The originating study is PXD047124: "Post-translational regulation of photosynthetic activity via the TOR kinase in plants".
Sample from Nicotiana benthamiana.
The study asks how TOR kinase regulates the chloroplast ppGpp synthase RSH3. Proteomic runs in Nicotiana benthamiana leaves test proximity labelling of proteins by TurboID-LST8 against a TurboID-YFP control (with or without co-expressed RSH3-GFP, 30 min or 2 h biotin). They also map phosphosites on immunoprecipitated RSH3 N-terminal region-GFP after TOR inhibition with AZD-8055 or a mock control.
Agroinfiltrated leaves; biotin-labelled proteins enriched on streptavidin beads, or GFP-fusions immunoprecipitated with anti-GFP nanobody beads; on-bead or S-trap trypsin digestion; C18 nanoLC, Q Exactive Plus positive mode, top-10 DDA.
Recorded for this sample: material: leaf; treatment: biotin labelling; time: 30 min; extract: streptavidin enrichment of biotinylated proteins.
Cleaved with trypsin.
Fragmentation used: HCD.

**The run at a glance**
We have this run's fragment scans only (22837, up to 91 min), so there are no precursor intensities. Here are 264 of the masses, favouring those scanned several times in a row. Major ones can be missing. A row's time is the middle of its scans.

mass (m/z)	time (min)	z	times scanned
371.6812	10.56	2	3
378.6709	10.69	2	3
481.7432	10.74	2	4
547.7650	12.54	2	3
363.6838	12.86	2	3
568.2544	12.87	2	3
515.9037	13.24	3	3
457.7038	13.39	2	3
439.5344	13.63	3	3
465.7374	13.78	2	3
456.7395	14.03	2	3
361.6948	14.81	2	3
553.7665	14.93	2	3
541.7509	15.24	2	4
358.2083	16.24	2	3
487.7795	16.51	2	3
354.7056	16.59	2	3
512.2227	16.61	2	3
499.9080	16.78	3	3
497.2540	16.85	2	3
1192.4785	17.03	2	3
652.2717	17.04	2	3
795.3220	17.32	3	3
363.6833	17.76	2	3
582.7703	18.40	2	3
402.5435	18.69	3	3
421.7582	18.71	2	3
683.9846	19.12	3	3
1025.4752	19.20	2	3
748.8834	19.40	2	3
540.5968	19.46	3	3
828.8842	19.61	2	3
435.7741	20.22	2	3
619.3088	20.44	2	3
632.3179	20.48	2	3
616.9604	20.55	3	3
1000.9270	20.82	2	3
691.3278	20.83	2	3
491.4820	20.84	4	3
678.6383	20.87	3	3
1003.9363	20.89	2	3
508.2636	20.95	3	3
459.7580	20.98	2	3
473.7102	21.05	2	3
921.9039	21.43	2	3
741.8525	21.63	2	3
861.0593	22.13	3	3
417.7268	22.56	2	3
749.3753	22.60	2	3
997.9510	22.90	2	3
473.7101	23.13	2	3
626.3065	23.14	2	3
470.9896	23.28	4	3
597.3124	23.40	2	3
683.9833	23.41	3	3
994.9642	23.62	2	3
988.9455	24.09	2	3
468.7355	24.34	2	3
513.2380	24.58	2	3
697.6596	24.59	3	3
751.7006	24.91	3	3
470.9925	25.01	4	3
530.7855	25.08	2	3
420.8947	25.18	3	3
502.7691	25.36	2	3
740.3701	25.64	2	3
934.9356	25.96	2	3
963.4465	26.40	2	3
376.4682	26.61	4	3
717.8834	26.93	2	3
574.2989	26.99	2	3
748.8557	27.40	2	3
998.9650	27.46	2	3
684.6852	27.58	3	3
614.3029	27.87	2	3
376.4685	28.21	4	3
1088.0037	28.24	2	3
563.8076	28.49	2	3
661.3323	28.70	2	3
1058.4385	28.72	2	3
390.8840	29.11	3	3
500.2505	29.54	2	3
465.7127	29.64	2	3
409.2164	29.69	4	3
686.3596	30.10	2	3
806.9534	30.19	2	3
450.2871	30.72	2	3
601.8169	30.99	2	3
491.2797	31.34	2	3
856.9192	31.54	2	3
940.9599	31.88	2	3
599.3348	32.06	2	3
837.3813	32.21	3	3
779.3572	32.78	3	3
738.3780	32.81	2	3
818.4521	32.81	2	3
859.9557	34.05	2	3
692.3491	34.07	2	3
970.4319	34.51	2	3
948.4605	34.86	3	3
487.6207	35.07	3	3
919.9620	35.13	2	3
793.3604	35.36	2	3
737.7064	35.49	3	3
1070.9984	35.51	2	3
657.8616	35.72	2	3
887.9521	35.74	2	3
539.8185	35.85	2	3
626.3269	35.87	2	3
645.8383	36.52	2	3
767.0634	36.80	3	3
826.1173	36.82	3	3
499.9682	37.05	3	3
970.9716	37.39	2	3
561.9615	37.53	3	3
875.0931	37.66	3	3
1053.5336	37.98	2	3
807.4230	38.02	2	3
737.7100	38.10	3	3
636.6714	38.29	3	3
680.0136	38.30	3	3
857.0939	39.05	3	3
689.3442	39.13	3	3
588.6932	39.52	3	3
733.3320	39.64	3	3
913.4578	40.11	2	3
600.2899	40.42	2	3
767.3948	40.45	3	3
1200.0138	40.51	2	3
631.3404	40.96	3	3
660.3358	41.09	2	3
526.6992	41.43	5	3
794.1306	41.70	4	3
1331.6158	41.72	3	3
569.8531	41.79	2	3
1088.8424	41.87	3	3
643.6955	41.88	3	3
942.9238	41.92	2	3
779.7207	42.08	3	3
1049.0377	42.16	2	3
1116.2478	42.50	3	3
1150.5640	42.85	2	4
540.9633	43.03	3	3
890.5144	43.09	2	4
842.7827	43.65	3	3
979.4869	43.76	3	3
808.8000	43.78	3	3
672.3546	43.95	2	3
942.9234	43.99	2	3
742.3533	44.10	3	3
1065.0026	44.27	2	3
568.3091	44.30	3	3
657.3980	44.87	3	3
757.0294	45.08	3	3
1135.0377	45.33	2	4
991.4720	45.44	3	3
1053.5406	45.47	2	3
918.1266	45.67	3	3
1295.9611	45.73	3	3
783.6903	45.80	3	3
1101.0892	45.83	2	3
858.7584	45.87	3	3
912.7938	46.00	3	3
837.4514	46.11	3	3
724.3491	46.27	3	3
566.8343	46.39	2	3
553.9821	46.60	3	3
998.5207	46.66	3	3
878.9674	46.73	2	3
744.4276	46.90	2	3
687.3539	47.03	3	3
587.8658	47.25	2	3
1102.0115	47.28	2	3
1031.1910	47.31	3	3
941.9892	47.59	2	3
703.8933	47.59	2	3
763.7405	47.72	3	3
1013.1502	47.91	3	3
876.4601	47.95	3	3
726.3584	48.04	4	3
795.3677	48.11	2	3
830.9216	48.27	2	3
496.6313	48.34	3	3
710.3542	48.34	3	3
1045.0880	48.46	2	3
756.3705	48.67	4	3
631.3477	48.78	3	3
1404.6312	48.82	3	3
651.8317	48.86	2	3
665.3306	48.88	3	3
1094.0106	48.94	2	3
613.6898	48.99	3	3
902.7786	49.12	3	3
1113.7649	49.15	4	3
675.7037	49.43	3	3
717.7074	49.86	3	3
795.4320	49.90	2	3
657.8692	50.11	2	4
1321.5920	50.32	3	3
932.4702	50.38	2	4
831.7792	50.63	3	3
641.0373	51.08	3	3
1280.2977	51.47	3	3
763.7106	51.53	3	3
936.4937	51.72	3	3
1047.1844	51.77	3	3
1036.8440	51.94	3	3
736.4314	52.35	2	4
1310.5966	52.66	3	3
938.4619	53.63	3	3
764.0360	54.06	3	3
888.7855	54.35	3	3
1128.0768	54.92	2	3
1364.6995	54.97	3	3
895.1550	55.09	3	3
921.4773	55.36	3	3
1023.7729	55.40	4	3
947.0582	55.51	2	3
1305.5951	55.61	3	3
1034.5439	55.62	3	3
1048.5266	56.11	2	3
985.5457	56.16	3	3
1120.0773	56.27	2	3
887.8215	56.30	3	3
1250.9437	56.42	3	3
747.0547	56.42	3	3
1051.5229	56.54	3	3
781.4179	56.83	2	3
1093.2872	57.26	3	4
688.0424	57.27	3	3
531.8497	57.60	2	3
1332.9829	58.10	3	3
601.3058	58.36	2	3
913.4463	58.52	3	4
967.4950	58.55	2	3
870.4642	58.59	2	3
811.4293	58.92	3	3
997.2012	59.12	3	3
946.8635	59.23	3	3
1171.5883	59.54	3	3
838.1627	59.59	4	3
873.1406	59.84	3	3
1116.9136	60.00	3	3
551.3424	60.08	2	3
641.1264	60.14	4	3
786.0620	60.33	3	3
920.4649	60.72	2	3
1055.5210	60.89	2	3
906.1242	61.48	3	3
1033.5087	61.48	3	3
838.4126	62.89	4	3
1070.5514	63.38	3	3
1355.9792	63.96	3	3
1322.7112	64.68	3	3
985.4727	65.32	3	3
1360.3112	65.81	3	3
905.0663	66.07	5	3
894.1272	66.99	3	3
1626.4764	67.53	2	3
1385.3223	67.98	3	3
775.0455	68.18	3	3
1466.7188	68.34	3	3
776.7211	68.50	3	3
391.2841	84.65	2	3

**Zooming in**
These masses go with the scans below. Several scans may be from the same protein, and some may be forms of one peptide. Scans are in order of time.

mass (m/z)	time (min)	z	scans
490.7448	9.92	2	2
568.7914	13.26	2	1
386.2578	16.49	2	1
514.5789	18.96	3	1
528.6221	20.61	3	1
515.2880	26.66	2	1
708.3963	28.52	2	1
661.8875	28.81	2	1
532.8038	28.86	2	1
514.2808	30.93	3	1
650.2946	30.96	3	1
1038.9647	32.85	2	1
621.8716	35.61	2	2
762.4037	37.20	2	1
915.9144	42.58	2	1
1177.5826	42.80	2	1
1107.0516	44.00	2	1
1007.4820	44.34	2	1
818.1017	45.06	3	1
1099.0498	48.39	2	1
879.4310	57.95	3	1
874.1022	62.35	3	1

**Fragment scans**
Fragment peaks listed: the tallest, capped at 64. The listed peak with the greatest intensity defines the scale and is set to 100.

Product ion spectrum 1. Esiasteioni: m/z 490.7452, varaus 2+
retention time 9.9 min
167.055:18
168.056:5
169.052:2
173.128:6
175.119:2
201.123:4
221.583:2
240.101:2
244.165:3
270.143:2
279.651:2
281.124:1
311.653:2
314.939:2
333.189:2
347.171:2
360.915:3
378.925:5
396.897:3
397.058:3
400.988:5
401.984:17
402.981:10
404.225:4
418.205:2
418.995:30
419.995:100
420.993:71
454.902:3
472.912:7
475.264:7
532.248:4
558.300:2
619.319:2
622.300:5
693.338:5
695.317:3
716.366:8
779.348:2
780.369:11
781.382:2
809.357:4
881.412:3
Candidates:
#1 VTSAM(+15.99)AAASR, 90%
From: Uncharacterized protein LOC104215602 isoform X1 (LOC104215602, A0A1U7VFU2, Nicotiana sylvestris)
Fragment ions: a(2) at 173.128 | y(1) at 175.119 | b(2) at 201.123 | b(3)-H2O at 270.143 | y(6)(2+) at 311.653 | y(3) at 333.189 | y(7)(2+) at 347.171 | y(4) at 404.225 | y(5) at 475.264 | y(6)-CH4SO at 558.300 | y(6) at 622.300 | y(7) at 693.338 | y(8)-CH4SO at 716.366 | y(8) at 780.369 | y(9) at 881.412

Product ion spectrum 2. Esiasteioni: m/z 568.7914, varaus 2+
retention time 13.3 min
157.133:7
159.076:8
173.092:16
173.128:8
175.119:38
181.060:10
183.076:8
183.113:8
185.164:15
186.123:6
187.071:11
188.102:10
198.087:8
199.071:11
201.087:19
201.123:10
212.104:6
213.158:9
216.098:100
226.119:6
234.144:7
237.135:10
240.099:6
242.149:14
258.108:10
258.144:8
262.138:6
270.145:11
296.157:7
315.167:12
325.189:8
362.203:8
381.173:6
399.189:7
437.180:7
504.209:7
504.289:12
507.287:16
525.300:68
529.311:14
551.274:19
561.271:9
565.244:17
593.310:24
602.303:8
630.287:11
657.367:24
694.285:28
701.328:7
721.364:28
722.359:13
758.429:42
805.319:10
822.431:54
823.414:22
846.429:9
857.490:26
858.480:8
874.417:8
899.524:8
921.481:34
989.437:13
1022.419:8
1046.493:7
Candidates:
#1 TNVTQSM(+15.99)LAR, 70%
From: Phosphoinositide phosphatase SAC6-like (LOC104249847, A0A1U7Z170, Nicotiana sylvestris), if the peptide is right
Fragment ions: y(1) at 175.119 | a(2) at 188.102 | b(2)-H2O at 198.087 | b(2)-NH3 at 199.071 | b(2) at 216.098 | b(3) at 315.167 | b(4)-NH3 at 399.189 | y(5)-CH4SO at 529.311 | y(5) at 593.310 | y(6)-CH4SO at 657.367 | y(6) at 721.364 | y(8) at 921.481

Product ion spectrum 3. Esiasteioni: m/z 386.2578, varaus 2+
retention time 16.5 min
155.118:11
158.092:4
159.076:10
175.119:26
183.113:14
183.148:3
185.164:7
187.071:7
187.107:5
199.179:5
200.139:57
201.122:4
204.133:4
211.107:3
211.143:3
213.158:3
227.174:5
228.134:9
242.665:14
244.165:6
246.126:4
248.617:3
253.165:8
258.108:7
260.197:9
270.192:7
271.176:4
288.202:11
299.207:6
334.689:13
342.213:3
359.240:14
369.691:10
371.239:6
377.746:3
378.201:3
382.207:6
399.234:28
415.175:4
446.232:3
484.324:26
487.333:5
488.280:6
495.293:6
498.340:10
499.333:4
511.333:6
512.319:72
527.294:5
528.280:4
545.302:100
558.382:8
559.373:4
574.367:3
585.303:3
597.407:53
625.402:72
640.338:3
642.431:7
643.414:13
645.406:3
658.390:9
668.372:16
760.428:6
Candidates:
#1 KGVNIIK, 85%
From: monodehydroascorbate reductase (NADH) (LOC107779915, A0A1S3YUT4, Nicotiana tabacum)
Fragment ions: y(4)(2+) at 244.165 | y(2) at 260.197 | a(4) at 371.239 | parent-NH3(2+) at 377.746 | b(4)-NH3 at 382.207 | b(4) at 399.234 | a(5) at 484.324 | b(5)-NH3 at 495.293 | b(5) at 512.319 | a(6) at 597.407 | b(6) at 625.402 | y(6) at 643.414

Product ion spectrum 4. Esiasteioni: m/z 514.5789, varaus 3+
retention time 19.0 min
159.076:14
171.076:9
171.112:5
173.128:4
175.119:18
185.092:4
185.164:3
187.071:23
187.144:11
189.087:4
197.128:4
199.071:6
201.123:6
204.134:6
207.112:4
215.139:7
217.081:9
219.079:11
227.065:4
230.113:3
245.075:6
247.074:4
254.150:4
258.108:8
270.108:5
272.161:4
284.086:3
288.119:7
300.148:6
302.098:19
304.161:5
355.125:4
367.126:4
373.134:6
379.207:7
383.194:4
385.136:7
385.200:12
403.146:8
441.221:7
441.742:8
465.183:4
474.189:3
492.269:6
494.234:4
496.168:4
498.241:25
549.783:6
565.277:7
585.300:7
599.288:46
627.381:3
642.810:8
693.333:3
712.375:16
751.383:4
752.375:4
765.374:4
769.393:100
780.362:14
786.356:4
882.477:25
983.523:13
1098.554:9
Candidates:
#1 AGEDADTLGLTGHER, 99%
From: Aconitate hydratase (LOC107759563, A0A1S3WZQ8, Nicotiana tabacum)
Fragment ions: TG internal at 159.076 | LG internal at 171.112 | y(1) at 175.119 | GE internal at 187.071 | TL-CO internal at 187.144 | DT-CO internal at 189.087 | TL-H2O internal at 197.128 | DT-H2O internal at 199.071 | TL internal at 215.139 | DT internal at 217.081 | ED-H2O internal at 227.065 | a(3) at 230.113 | ED internal at 245.075 | TLG-H2O internal at 254.150 | b(3) at 258.108 | ADT-H2O internal at 270.108 | TLG internal at 272.161 | GED-H2O internal at 284.086 | ADT internal at 288.119 | y(5)(2+) at 300.148 | GED internal at 302.098 | y(2) at 304.161 | b(4)-H2O at 355.125 | b(4) at 373.134 | y(7)(2+) at 385.200 | DADT internal at 403.146 | y(3) at 441.221 | y(8)(2+) at 441.742 | y(9)(2+) at 492.269 | y(4) at 498.241 | y(10)(2+) at 549.783 | y(11)(2+) at 585.300 | y(5) at 599.288 | y(12)(2+) at 642.810 | y(6) at 712.375 | y(7)-H2O at 751.383 | y(7)-NH3 at 752.375 | y(7) at 769.393 | y(8) at 882.477 | y(9) at 983.523 | y(10) at 1098.554
Looks chimeric with: DMSQADFGR (2+), giving b(2) at 247.074 | y(3) at 379.207 | y(4) at 494.234 | y(6) at 693.333 | y(7) at 780.362

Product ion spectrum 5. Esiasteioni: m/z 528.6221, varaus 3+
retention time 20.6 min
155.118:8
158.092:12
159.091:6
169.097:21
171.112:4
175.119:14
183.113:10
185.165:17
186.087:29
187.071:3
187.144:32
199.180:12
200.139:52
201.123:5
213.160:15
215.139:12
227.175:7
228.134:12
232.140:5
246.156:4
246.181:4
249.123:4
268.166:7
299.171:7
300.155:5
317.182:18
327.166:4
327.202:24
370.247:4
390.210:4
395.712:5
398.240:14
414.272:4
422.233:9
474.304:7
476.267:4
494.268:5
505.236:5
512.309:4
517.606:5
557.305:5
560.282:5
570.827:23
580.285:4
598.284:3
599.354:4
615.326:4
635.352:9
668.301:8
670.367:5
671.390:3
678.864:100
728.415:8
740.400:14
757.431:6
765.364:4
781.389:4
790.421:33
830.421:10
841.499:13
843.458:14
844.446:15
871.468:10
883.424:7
Candidates:
#1 NISEIRPGQDVTVR, 90%
From: Aconitate hydratase (LOC107759563, A0A1S3WZQ8, Nicotiana tabacum)
Fragment ions: y(1)-NH3 at 158.092 | y(1) at 175.119 | a(2) at 200.139 | b(2) at 228.134 | y(4) at 474.304 | y(10)(2+) at 570.827 | PGQDVT internal at 598.284 | y(11)(2+) at 635.352 | y(12)(2+) at 678.864 | y(8) at 871.468

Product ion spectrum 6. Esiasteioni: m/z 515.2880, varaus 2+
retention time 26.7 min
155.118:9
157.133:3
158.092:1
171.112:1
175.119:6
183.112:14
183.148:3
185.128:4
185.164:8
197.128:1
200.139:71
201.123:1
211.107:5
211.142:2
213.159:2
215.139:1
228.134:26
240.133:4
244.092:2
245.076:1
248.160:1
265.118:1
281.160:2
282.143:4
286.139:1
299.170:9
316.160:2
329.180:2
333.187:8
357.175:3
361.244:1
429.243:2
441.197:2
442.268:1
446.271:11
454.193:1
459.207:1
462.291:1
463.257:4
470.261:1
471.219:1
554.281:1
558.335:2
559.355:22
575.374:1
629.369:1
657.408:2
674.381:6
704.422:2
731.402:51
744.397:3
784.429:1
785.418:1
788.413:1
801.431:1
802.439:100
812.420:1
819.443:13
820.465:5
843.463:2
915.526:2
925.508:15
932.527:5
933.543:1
Candidates: no reliable match

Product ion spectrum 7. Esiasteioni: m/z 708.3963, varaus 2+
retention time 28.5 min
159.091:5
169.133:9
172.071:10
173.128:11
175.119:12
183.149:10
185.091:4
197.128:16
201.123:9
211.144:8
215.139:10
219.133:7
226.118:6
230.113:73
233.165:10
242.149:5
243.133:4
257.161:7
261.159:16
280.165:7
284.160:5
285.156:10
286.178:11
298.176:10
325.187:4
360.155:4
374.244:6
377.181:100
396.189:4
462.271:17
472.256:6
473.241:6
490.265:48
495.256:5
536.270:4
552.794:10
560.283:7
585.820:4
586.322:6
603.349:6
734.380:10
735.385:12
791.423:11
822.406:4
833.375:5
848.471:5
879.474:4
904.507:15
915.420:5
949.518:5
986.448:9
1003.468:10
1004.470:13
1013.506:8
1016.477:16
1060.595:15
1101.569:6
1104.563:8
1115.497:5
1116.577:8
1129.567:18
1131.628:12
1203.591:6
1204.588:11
Candidates:
#1 GNIAGVISTIQTNK, 99%
From: Eukaryotic translation initiation factor 3 subunit M (LOC104244316, A0A1U7Y4G4, Nicotiana sylvestris)
Fragment ions: b(2) at 172.071 | IAG internal at 242.149 | a(3) at 257.161 | y(2) at 261.159 | b(3) at 285.156 | b(5)-NH3 at 396.189 | y(4)-H2O at 472.256 | y(4)-NH3 at 473.241 | y(4) at 490.265 | b(6)-NH3 at 495.256 | y(5)-NH3 at 586.322 | y(5) at 603.349 | y(7) at 791.423 | y(8) at 904.507 | y(10) at 1060.595 | y(11) at 1131.628

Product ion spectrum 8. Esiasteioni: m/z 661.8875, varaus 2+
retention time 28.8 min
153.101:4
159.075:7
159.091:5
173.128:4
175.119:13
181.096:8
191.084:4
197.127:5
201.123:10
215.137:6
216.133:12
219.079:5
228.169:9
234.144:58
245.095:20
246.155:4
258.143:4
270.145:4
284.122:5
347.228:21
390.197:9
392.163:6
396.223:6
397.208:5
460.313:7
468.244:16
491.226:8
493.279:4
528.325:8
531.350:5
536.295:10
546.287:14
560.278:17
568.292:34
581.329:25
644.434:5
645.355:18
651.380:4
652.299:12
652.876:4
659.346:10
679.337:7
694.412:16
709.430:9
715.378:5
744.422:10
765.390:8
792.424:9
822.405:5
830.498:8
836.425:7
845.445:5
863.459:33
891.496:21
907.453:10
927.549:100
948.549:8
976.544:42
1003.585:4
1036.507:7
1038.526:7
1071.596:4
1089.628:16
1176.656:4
Candidates:
#1 (-17.03)-QGVKPGELAIISK, 99%
From: monodehydroascorbate reductase (NADH) (LOC107779915, A0A1S3YUT4, Nicotiana tabacum)
Fragment ions: IS-CO internal at 173.128 | IS internal at 201.123 | y(2)-H2O at 216.133 | VK internal at 228.169 | y(2) at 234.144 | PGE internal at 284.122 | y(3) at 347.228 | b(4) at 396.223 | PGEL internal at 397.208 | y(4) at 460.313 | PGELA internal at 468.244 | b(5) at 493.279 | y(10)(2+) at 528.325 | y(5) at 531.350 | PGELAI internal at 581.329 | y(6) at 644.434 | parent-H2O(2+) at 652.876 | b(7) at 679.337 | b(8) at 792.424 | y(8) at 830.498 | b(9)-H2O at 845.445 | b(9) at 863.459 | y(9) at 927.549 | a(10) at 948.549 | b(10) at 976.544 | b(11) at 1089.628 | b(12) at 1176.656

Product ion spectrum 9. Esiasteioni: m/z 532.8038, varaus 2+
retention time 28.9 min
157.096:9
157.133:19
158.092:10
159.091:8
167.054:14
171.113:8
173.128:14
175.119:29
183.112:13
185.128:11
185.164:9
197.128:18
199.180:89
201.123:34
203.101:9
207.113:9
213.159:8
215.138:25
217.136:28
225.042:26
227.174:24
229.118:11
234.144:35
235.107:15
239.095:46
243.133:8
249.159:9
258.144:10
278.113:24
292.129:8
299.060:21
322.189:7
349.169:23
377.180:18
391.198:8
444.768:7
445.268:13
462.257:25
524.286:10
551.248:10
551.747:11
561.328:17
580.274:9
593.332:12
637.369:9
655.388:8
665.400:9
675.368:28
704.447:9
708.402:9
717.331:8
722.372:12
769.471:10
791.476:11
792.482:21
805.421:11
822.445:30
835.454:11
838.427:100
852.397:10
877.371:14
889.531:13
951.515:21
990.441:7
Candidates:
#1 ILYNVLDSK, 50%
#2 LLYNVLDSK, 50%
I/L variants: identical fragment masses.
From: Cytochrome b561 and DOMON domain-containing protein At3g25290-like (LOC104238899, A0A1U7XI21, Nicotiana sylvestris)
Fragment ions (best match): a(2) at 199.180 | b(2) at 227.174 | y(2) at 234.144 | y(3) at 349.169 | YNV internal at 377.180 | LYN internal at 391.198 | y(4) at 462.257 | parent-NH3(2+) at 524.286 | y(5) at 561.328 | y(6) at 675.368 | y(7) at 838.427 | y(8) at 951.515

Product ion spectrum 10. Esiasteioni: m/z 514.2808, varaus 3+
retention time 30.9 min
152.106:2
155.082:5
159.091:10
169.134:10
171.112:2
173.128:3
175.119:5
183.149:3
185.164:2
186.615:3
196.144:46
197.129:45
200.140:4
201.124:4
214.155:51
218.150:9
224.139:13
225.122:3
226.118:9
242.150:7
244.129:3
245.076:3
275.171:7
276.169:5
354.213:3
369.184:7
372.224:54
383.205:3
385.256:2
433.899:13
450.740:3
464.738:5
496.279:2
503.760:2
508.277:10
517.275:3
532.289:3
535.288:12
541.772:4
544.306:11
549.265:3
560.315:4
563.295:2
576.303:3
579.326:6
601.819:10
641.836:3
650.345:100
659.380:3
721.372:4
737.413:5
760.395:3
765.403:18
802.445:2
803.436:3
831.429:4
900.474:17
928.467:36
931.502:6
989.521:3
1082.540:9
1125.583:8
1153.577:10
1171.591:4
Candidates:
#1 QIPDRPLWYPGAK, 99%
From: Chlorophyll a-b binding protein, chloroplastic (LOC104249763, A0A1U7Z0W2, Nicotiana sylvestris)
Fragment ions: PG internal at 155.082 | immonium W at 159.091 | y(4)(2+) at 186.615 | y(2)-H2O at 200.140 | y(2)-NH3 at 201.124 | a(2) at 214.155 | y(2) at 218.150 | b(2)-H2O at 224.139 | b(2)-NH3 at 225.122 | PGA internal at 226.118 | b(2) at 242.150 | y(3) at 275.171 | y(4)-H2O at 354.213 | y(4) at 372.224 | y(11)(3+) at 433.899 | parent-H2O(3+) at 508.277 | y(5) at 535.288 | y(9)(2+) at 544.306 | b(9)-H2O(2+) at 576.303 | PDRPL internal at 579.326 | y(10)(2+) at 601.819 | y(11)-NH3(2+) at 641.836 | y(11)(2+) at 650.345 | y(6) at 721.372 | PDRPLW internal at 765.403 | b(7)-NH3 at 803.436 | y(8) at 931.502 | b(8)-NH3 at 989.521

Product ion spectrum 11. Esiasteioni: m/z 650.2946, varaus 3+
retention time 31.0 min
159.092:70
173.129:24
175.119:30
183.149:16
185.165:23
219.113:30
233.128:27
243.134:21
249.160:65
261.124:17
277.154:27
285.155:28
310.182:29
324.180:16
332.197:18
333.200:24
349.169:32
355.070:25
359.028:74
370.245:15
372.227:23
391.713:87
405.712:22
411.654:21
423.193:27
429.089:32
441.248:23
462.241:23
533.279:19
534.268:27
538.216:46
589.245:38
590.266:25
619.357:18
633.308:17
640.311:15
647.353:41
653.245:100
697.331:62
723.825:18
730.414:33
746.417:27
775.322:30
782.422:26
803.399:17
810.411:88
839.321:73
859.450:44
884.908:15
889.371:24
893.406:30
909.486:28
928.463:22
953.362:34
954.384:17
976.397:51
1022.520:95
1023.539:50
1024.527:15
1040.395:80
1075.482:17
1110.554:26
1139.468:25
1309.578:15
Candidates:
#1 YPIEHGIVSNWDDM(+15.99)EK, 99%
From: Actin (Q05214, Nicotiana tabacum)
Fragment ions: immonium W at 159.092 | a(2) at 233.128 | b(2) at 261.124 | b(6)(2+) at 349.169 | b(7)(2+) at 405.712 | y(6)-NH3(2+) at 411.654 | y(3) at 423.193 | PIEHG internal at 534.268 | y(4) at 538.216 | y(5)-CH4SO at 589.245 | b(5) at 640.311 | PIEHGI internal at 647.353 | y(5) at 653.245 | b(6) at 697.331 | y(12)(2+) at 723.825 | y(6)-CH4SO at 775.322 | a(7) at 782.422 | b(7) at 810.411 | y(6) at 839.321 | y(15)-NH3(2+) at 884.908 | y(7)-CH4SO at 889.371 | y(15)(2+) at 893.406 | b(8) at 909.486 | y(7) at 953.362 | y(8)-CH4SO at 976.397 | y(8) at 1040.395 | b(10) at 1110.554 | y(9) at 1139.468 | y(11) at 1309.578

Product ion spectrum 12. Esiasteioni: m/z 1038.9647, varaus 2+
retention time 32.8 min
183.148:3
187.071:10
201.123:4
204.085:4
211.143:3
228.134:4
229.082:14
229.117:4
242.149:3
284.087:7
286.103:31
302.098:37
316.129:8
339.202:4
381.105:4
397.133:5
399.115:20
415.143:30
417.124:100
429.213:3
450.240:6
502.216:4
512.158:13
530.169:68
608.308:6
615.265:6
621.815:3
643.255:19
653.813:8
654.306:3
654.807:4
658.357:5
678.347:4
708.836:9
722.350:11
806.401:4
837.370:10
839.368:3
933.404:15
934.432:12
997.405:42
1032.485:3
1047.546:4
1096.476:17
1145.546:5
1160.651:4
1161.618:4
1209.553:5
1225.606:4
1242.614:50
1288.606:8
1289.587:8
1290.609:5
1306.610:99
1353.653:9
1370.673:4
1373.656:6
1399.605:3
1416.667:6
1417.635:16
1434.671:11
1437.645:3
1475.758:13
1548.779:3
Candidates:
#1 (+42.01)-ADGEDIQPLVC(+57.02)DNGTGM(+15.99)VK, 99%
From: Actin (Q05214, Nicotiana tabacum)
Fragment ions: PL-CO internal at 183.148 | GE internal at 187.071 | DI-CO internal at 201.123 | PL internal at 211.143 | b(2) at 229.082 | DI internal at 229.117 | IQ internal at 242.149 | DGE-H2O internal at 284.087 | b(3) at 286.103 | DGE internal at 302.098 | IQP internal at 339.202 | b(4)-H2O at 397.133 | b(4) at 415.143 | DGED internal at 417.124 | y(4) at 450.240 | b(5)-H2O at 512.158 | b(5) at 530.169 | y(6) at 608.308 | a(6) at 615.265 | b(6) at 643.255 | y(12)(2+) at 653.813 | y(13)-H2O(2+) at 708.836 | y(7) at 722.350 | y(8) at 837.370 | y(9)-CH4SO at 933.404 | y(9) at 997.405 | y(10) at 1096.476 | y(11) at 1209.553 | y(12)-CH4SO at 1242.614 | y(12)-H2O at 1288.606 | y(12)-NH3 at 1289.587 | y(12) at 1306.610 | y(13)-CH4SO at 1370.673 | y(13)-H2O at 1416.667 | y(13)-NH3 at 1417.635 | y(13) at 1434.671

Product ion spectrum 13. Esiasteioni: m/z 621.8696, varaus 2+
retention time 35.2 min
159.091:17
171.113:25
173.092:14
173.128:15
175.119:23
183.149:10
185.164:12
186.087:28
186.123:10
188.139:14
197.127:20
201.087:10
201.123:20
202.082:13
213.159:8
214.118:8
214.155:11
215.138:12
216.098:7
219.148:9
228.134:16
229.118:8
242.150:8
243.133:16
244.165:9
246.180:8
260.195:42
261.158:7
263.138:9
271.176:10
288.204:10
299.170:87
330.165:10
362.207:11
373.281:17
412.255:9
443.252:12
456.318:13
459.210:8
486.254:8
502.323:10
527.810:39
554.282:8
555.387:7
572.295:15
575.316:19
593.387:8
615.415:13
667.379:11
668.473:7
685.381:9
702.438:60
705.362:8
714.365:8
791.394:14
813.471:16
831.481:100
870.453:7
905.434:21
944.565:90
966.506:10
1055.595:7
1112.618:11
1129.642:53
Candidates:
#1 LGQLESLEILK, 99%
From: Late blight resistance protein homolog R1A-3 (LOC104239966, A0A1U7Y2N9, Nicotiana sylvestris)
Fragment ions: b(2) at 171.113 | SL-CO internal at 173.128 | GQ internal at 186.087 | SL internal at 201.123 | QL-CO internal at 214.155 | LE-CO internal at 215.138 | QL internal at 242.150 | LE internal at 243.133 | y(2) at 260.195 | a(3) at 271.176 | b(3) at 299.170 | LES internal at 330.165 | y(3) at 373.281 | b(4) at 412.255 | LESL internal at 443.252 | ESLE internal at 459.210 | y(4) at 502.323 | y(9)-H2O(2+) at 527.810 | y(6) at 702.438 | y(7)-H2O at 813.471 | y(7) at 831.481 | b(8) at 870.453 | y(8) at 944.565 | b(9)-NH3 at 966.506 | y(9)-NH3 at 1055.595 | y(10)-NH3 at 1112.618 | y(10) at 1129.642

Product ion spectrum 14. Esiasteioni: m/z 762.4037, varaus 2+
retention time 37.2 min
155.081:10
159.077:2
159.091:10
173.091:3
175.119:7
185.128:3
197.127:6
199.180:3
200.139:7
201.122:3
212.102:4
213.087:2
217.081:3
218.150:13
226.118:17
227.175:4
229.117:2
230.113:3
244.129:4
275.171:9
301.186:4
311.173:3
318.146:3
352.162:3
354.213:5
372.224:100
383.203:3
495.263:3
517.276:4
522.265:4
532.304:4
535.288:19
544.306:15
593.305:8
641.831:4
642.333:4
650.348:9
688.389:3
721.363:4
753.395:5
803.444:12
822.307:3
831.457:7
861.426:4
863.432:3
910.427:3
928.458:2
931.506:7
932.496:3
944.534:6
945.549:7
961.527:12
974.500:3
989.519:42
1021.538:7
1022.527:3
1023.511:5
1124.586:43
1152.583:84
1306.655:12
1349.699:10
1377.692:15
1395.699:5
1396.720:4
Compared with scan 10, the neutral mass is about 17.03 Da lighter. Recurring here: scan 10's y(2), y(3), y(4), y(5), y(6), y(8), y(9)(2+) and y(11)(2+).
Candidates:
#1 (-17.03)-QIPDRPLWYPGAK, 99%
From: Chlorophyll a-b binding protein, chloroplastic (LOC104249763, A0A1U7Z0W2, Nicotiana sylvestris)
Fragment ions: PG internal at 155.081 | immonium W at 159.091 | a(2) at 197.127 | y(2)-H2O at 200.139 | y(2)-NH3 at 201.122 | PD internal at 213.087 | y(2) at 218.150 | PGA internal at 226.118 | y(3) at 275.171 | YPG internal at 318.146 | y(4)-H2O at 354.213 | y(4) at 372.224 | b(8)(2+) at 495.263 | y(5) at 535.288 | y(9)(2+) at 544.306 | b(5) at 593.305 | y(11)-NH3(2+) at 641.831 | y(11)-NH3(2+) M+1 at 642.333 | y(11)(2+) at 650.348 | y(6) at 721.363 | parent-H2O(2+) at 753.395 | b(7) at 803.444 | y(8) at 931.506 | a(8) at 961.527 | b(8) at 989.519 | a(9) at 1124.586 | b(9) at 1152.583 | b(11) at 1306.655 | a(12) at 1349.699 | b(12) at 1377.692

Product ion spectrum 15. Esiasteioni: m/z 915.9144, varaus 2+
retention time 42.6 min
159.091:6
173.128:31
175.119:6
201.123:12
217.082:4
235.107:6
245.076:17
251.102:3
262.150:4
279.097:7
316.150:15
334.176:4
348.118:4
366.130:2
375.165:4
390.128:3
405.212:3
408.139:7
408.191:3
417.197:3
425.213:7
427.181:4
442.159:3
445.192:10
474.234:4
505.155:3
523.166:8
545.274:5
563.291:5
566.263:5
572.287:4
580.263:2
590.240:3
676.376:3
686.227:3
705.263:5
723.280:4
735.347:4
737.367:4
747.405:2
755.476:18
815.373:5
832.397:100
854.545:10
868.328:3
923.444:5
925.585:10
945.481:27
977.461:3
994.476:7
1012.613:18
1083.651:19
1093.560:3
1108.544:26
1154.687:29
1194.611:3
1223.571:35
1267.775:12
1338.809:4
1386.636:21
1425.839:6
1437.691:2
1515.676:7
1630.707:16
Candidates:
#1 SIDEYDYLPYFYSR, 99%
From: monodehydroascorbate reductase (NADH) (LOC107779915, A0A1S3YUT4, Nicotiana tabacum)
Fragment ions: a(2) at 173.128 | y(1) at 175.119 | b(2) at 201.123 | DE-CO internal at 217.082 | DE internal at 245.076 | YS internal at 251.102 | y(2) at 262.150 | YD internal at 279.097 | b(3) at 316.150 | DEY-H2O internal at 390.128 | DEY internal at 408.139 | y(3)-NH3 at 408.191 | a(4) at 417.197 | y(3) at 425.213 | b(4)-H2O at 427.181 | YDY internal at 442.159 | b(4) at 445.192 | DEYD internal at 523.166 | y(4) at 572.287 | b(5)-H2O at 590.240 | b(6) at 723.280 | y(5) at 735.347 | y(6)-NH3 at 815.373 | y(6) at 832.397 | b(7)-H2O at 868.328 | y(7) at 945.481 | y(8) at 1108.544 | y(9) at 1223.571 | y(10) at 1386.636 | y(11) at 1515.676 | y(12) at 1630.707

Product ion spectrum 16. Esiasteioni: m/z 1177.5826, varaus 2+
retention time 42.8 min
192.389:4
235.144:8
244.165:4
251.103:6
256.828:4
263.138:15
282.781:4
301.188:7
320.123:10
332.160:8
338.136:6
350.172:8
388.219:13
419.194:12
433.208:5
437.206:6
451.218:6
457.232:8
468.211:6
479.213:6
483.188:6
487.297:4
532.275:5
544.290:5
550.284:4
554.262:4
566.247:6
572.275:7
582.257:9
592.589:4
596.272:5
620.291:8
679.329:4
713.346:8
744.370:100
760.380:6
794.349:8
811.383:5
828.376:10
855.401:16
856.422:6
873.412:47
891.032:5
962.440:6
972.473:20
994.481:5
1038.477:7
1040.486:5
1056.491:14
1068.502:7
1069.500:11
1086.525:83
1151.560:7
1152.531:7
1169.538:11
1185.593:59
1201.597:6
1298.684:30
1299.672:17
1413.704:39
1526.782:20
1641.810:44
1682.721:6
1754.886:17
Candidates:
#1 VYSSYLDLDLVNVEPC(+57.02)VSGPK, 99%
From: Aconitate hydratase (LOC107759563, A0A1S3WZQ8, Nicotiana tabacum)
Fragment ions: a(2) at 235.144 | y(2) at 244.165 | YS internal at 251.103 | b(2) at 263.138 | y(3) at 301.188 | YSS-H2O internal at 320.123 | b(3)-H2O at 332.160 | YSS internal at 338.136 | b(3) at 350.172 | y(4) at 388.219 | b(4)-H2O at 419.194 | b(4) at 437.206 | SSYL internal at 451.218 | LDLD internal at 457.232 | SYLD internal at 479.213 | b(5)-H2O at 582.257 | b(6) at 713.346 | y(7) at 744.370 | b(7) at 828.376 | y(8)-H2O at 855.401 | y(8) at 873.412 | y(9) at 972.473 | y(18)-NH3(2+) at 994.481 | b(9)-H2O at 1038.477 | b(9) at 1056.491 | y(10)-H2O at 1068.502 | y(10)-NH3 at 1069.500 | y(10) at 1086.525 | b(10)-H2O at 1151.560 | y(11) at 1185.593 | y(12) at 1298.684 | y(13) at 1413.704 | y(14) at 1526.782 | y(15) at 1641.810 | y(16) at 1754.886

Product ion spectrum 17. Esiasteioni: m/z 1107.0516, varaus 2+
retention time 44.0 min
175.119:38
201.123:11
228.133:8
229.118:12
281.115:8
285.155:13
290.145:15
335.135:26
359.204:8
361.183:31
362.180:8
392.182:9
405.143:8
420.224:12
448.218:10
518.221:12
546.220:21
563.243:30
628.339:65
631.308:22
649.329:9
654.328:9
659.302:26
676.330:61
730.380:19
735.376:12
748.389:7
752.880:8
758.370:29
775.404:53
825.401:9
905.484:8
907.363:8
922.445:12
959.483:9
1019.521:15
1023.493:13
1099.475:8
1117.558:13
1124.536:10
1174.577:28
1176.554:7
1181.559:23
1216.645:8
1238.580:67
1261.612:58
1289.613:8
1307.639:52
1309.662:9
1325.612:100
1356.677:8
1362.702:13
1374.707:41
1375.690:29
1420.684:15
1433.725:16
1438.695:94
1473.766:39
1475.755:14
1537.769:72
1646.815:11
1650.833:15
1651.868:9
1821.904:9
Candidates:
#1 DLYGNIVLSGGTTM(+15.99)FPGIADR, 99%
From: a variant or close relative of Actin (Q05214, Nicotiana tabacum)
Fragment ions: y(1) at 175.119 | a(2) at 201.123 | NI internal at 228.133 | b(2) at 229.118 | GNI internal at 285.155 | y(2) at 290.145 | YGN internal at 335.135 | y(3) at 361.183 | b(3) at 392.182 | LYGN internal at 448.218 | b(5)-NH3 at 546.220 | b(5) at 563.243 | y(6) at 628.339 | b(6)-NH3 at 659.302 | b(6) at 676.330 | b(7)-NH3 at 758.370 | b(7) at 775.404 | y(8) at 922.445 | y(9) at 1023.493 | y(11)-CH4SO at 1117.558 | y(10) at 1124.536 | y(12)-CH4SO at 1174.577 | y(11) at 1181.559 | y(12) at 1238.580 | y(13)-CH4SO at 1261.612 | y(13) at 1325.612 | y(14)-CH4SO at 1374.707 | b(14)-H2O at 1420.684 | b(14) at 1438.695 | y(15)-CH4SO at 1473.766 | y(15) at 1537.769 | y(16) at 1650.833 | y(18) at 1821.904

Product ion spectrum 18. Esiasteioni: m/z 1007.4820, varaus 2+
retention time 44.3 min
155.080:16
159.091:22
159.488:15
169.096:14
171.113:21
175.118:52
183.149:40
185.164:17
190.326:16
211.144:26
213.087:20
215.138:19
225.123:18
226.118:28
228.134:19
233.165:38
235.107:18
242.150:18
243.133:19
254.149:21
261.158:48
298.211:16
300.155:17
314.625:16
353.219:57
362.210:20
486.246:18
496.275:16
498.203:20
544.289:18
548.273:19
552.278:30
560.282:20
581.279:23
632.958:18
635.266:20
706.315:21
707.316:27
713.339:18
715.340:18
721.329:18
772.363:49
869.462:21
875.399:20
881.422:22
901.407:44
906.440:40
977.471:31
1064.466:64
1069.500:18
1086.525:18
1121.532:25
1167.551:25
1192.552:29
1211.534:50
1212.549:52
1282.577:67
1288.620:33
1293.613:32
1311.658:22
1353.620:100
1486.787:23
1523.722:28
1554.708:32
Candidates:
#1 LFTEGIAAFYEGYYQNK, 99%
From: monodehydroascorbate reductase (NADH) (LOC107779915, A0A1S3YUT4, Nicotiana tabacum)
Fragment ions: a(2) at 233.165 | GIA internal at 242.150 | b(2) at 261.158 | EGI internal at 300.155 | b(3) at 362.210 | b(5) at 548.273 | y(4) at 552.278 | y(5) at 715.340 | y(6) at 772.363 | y(7) at 901.407 | y(8) at 1064.466 | y(9) at 1211.534 | y(10) at 1282.577 | y(11) at 1353.620 | y(13) at 1523.722

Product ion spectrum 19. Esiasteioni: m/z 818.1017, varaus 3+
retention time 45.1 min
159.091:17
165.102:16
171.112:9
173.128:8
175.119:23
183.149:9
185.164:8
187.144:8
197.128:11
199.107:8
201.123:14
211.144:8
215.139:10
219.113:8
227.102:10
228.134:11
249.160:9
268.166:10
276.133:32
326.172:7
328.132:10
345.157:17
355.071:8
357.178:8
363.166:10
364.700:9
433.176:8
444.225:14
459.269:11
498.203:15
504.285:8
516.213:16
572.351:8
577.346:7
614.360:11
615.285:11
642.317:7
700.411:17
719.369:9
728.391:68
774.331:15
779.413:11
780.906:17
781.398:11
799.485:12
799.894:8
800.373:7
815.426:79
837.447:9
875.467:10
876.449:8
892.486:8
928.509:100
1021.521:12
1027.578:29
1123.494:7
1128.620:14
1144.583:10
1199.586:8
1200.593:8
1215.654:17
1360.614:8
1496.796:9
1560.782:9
Candidates:
#1 FQSVVAFLPTM(+15.99)STVLSPEVVER, 99%
From: ATP synthase subunit gamma (LOC104216179, A0A1U7VDR5, Nicotiana sylvestris)
Fragment ions: VA internal at 171.112 | TV-CO internal at 173.128 | y(1) at 175.119 | LP-CO internal at 183.149 | PT internal at 199.107 | TV internal at 201.123 | LP internal at 211.144 | AF internal at 219.113 | PE internal at 227.102 | b(2) at 276.133 | PEV internal at 326.172 | b(3)-H2O at 345.157 | b(3) at 363.166 | y(6)(2+) at 364.700 | PTM(+15.99)S internal at 433.176 | b(4)-H2O at 444.225 | y(6) at 728.391 | b(7) at 779.413 | y(14)(2+) at 780.906 | y(7) at 815.426 | y(15)(2+) at 837.447 | b(8)-NH3 at 875.467 | b(8) at 892.486 | y(8) at 928.509 | y(9) at 1027.578 | y(10) at 1128.620 | y(21)-NH3(2+) at 1144.583 | y(11) at 1215.654 | y(14)-CH4SO at 1496.796 | y(14) at 1560.782

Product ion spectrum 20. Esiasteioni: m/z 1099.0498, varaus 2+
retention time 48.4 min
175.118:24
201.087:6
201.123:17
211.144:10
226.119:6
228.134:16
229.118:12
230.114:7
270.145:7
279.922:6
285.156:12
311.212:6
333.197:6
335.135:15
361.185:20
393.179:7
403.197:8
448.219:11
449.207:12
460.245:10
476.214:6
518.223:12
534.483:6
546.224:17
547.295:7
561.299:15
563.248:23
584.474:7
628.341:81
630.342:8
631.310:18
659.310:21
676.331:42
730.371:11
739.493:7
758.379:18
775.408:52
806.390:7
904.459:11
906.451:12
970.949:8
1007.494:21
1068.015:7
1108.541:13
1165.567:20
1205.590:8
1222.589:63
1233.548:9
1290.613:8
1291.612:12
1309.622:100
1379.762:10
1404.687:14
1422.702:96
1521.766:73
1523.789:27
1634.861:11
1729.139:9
Relative to scan 17, this peptide measures about 16.00 Da lighter. The peaks in common include that scan's b(2), b(5), b(6), b(7), y(1), y(3) and y(6). Shifted by that mass: that scan's b(14) to 1422.702, y(8) to 906.451, y(9) to 1007.494, y(10) to 1108.541, y(11) to 1165.567.
Candidates:
#1 DLYGNIVLSGGTTMFPGIADR, 99%
From: a variant or close relative of Actin (Q05214, Nicotiana tabacum)
Fragment ions: y(1) at 175.118 | a(2) at 201.123 | NI internal at 228.134 | b(2) at 229.118 | GNI internal at 285.156 | YGN internal at 335.135 | y(3) at 361.185 | LYGN internal at 448.219 | b(4) at 449.207 | b(5)-NH3 at 546.224 | b(5) at 563.248 | y(6) at 628.341 | b(6)-NH3 at 659.310 | b(6) at 676.331 | b(7)-NH3 at 758.379 | b(7) at 775.408 | y(8) at 906.451 | y(9) at 1007.494 | y(10) at 1108.541 | y(11) at 1165.567 | y(12) at 1222.589 | y(13)-H2O at 1291.612 | y(13) at 1309.622 | b(14)-H2O at 1404.687 | b(14) at 1422.702 | y(15) at 1521.766 | y(16) at 1634.861

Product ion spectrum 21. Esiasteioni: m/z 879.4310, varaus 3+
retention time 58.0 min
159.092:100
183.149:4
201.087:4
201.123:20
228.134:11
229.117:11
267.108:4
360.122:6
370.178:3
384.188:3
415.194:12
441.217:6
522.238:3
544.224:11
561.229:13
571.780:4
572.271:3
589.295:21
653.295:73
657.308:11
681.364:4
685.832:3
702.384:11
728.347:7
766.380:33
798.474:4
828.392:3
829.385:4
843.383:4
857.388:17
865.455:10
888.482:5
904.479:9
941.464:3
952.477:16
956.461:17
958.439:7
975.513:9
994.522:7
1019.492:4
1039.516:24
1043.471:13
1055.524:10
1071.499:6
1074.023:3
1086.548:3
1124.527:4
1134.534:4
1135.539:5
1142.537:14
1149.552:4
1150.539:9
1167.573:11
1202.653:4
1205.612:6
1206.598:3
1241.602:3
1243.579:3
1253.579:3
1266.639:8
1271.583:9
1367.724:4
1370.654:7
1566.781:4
Candidates:
#1 DIWPSTEEIAEVVQSSVLPDM(+15.99)FK, 99%
From: Aconitate hydratase (LOC107759563, A0A1S3WZQ8, Nicotiana tabacum)
Fragment ions: immonium W at 159.092 | AE internal at 201.087 | a(2) at 201.123 | b(2) at 229.117 | PDM(+15.99) internal at 360.122 | b(3) at 415.194 | y(3) at 441.217 | PSTEE internal at 544.224 | y(5)-CH4SO at 589.295 | y(5) at 653.295 | PSTEEI internal at 657.308 | y(6)-CH4SO at 702.384 | y(6) at 766.380 | b(7) at 829.385 | y(7) at 865.455 | y(8)-CH4SO at 888.482 | y(8) at 952.477 | y(9)-CH4SO at 975.513 | y(18)(2+) at 1019.492 | y(9) at 1039.516 | b(9) at 1071.499 | b(10)-H2O at 1124.527 | b(10) at 1142.537 | y(10)-H2O at 1149.552 | y(10)-NH3 at 1150.539 | y(10) at 1167.573 | a(11) at 1243.579 | b(11)-H2O at 1253.579 | y(11) at 1266.639 | b(11) at 1271.583 | b(12) at 1370.654
Looks chimeric with: VAGGPLGEVVDPLYPGGSFDPLGLADDPEAFAELK (4+), giving b(3) at 228.134 | y(8) at 904.479 | b(11) at 994.522 | y(10) at 1134.534 | b(14) at 1367.724

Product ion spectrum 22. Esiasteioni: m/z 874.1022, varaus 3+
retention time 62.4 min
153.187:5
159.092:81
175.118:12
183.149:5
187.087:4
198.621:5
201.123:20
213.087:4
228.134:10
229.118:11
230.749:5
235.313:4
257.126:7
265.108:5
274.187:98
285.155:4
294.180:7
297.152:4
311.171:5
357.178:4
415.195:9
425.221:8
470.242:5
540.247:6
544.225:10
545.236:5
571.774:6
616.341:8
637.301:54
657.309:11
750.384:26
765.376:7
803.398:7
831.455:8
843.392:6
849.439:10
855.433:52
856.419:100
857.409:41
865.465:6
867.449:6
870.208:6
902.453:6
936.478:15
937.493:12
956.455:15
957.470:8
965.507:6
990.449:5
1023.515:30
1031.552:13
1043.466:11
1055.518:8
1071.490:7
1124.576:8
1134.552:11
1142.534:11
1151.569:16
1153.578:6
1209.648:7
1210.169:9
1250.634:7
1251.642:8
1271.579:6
Against scan 21, this peptide measures about 15.99 Da lighter. Shared peaks include scan 21's b(2), b(3), b(9), b(10) and b(11). Moved by the same mass: scan 21's y(3) to 425.221, y(5) to 637.301, y(6) to 750.384, y(8) to 936.478, y(9) to 1023.515.
Candidates:
#1 DIWPSTEEIAEVVQSSVLPDMFK, 99%
From: Aconitate hydratase (LOC107759563, A0A1S3WZQ8, Nicotiana tabacum)
Fragment ions: immonium W at 159.092 | a(2) at 201.123 | b(2) at 229.118 | y(2) at 294.180 | b(3) at 415.195 | y(3) at 425.221 | y(4) at 540.247 | PSTEE internal at 544.225 | y(5) at 637.301 | PSTEEI internal at 657.309 | y(6) at 750.384 | y(7)-H2O at 831.455 | y(7) at 849.439 | y(8) at 936.478 | y(9) at 1023.515 | b(9) at 1071.490 | y(10)-NH3 at 1134.552 | b(10) at 1142.534 | y(10) at 1151.569 | y(11) at 1250.634 | y(11) M+1 at 1251.642 | b(11) at 1271.579

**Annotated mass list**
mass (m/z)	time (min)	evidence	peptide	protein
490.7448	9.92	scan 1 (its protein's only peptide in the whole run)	VTSAM(+15.99)AAASR	Uncharacterized protein LOC104215602 isoform X1 (A0A1U7VFU2) (rests on one peptide)
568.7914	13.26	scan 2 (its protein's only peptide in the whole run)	TNVTQSM(+15.99)LAR (uncertain)	Phosphoinositide phosphatase SAC6-like (A0A1U7Z170), if the peptide is right (rests on one peptide)
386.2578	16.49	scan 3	KGVNIIK	monodehydroascorbate reductase (NADH) (A0A1S3YUT4)
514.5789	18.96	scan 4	AGEDADTLGLTGHER	Aconitate hydratase (A0A1S3WZQ8)
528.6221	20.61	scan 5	NISEIRPGQDVTVR	Aconitate hydratase (A0A1S3WZQ8)
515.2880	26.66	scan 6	unassigned	-
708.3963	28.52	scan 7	GNIAGVISTIQTNK	Eukaryotic translation initiation factor 3 subunit M (A0A1U7Y4G4)
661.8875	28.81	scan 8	(-17.03)-QGVKPGELAIISK	monodehydroascorbate reductase (NADH) (A0A1S3YUT4)
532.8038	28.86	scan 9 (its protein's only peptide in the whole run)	ILYNVLDSK (I or L uncertain)	Cytochrome b561 and DOMON domain-containing protein At3g25290-like (A0A1U7XI21) (rests on one peptide)
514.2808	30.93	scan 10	QIPDRPLWYPGAK	Chlorophyll a-b binding protein, chloroplastic (A0A1U7Z0W2)
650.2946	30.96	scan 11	YPIEHGIVSNWDDM(+15.99)EK	Actin (Q05214)
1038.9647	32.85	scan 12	(+42.01)-ADGEDIQPLVC(+57.02)DNGTGM(+15.99)VK	Actin (Q05214)
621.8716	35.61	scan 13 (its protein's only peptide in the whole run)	LGQLESLEILK	Late blight resistance protein homolog R1A-3 (A0A1U7Y2N9) (rests on one peptide)
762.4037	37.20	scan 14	(-17.03)-QIPDRPLWYPGAK	Chlorophyll a-b binding protein, chloroplastic (A0A1U7Z0W2)
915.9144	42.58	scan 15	SIDEYDYLPYFYSR	monodehydroascorbate reductase (NADH) (A0A1S3YUT4)
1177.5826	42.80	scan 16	VYSSYLDLDLVNVEPC(+57.02)VSGPK	Aconitate hydratase (A0A1S3WZQ8)
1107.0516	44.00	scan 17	DLYGNIVLSGGTTM(+15.99)FPGIADR	a variant or close relative of Actin (Q05214)
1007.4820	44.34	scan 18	LFTEGIAAFYEGYYQNK	monodehydroascorbate reductase (NADH) (A0A1S3YUT4)
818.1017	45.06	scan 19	FQSVVAFLPTM(+15.99)STVLSPEVVER	ATP synthase subunit gamma (A0A1U7VDR5)
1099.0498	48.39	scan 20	DLYGNIVLSGGTTMFPGIADR	a variant or close relative of Actin (Q05214)
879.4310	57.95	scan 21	DIWPSTEEIAEVVQSSVLPDM(+15.99)FK	Aconitate hydratase (A0A1S3WZQ8)
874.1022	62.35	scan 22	DIWPSTEEIAEVVQSSVLPDMFK	Aconitate hydratase (A0A1S3WZQ8)

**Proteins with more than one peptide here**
- Scans 3, 8, 15 and 18: 4 peptides of monodehydroascorbate reductase (NADH) (LOC107779915, A0A1S3YUT4, Nicotiana tabacum). These scans cover residues 27-39, 202-224 and 337-350 of its 434 residues.
- Scans 4, 5, 16, 21 and 22: 4 peptides of Aconitate hydratase (LOC107759563, A0A1S3WZQ8, Nicotiana tabacum). These scans cover residues 457-477, 691-713, 924-938 and 946-959 of its 997 residues.
- Scans 11, 12, 17 and 20: 3 peptides of Actin (Q05214, Nicotiana tabacum) or of its close relatives.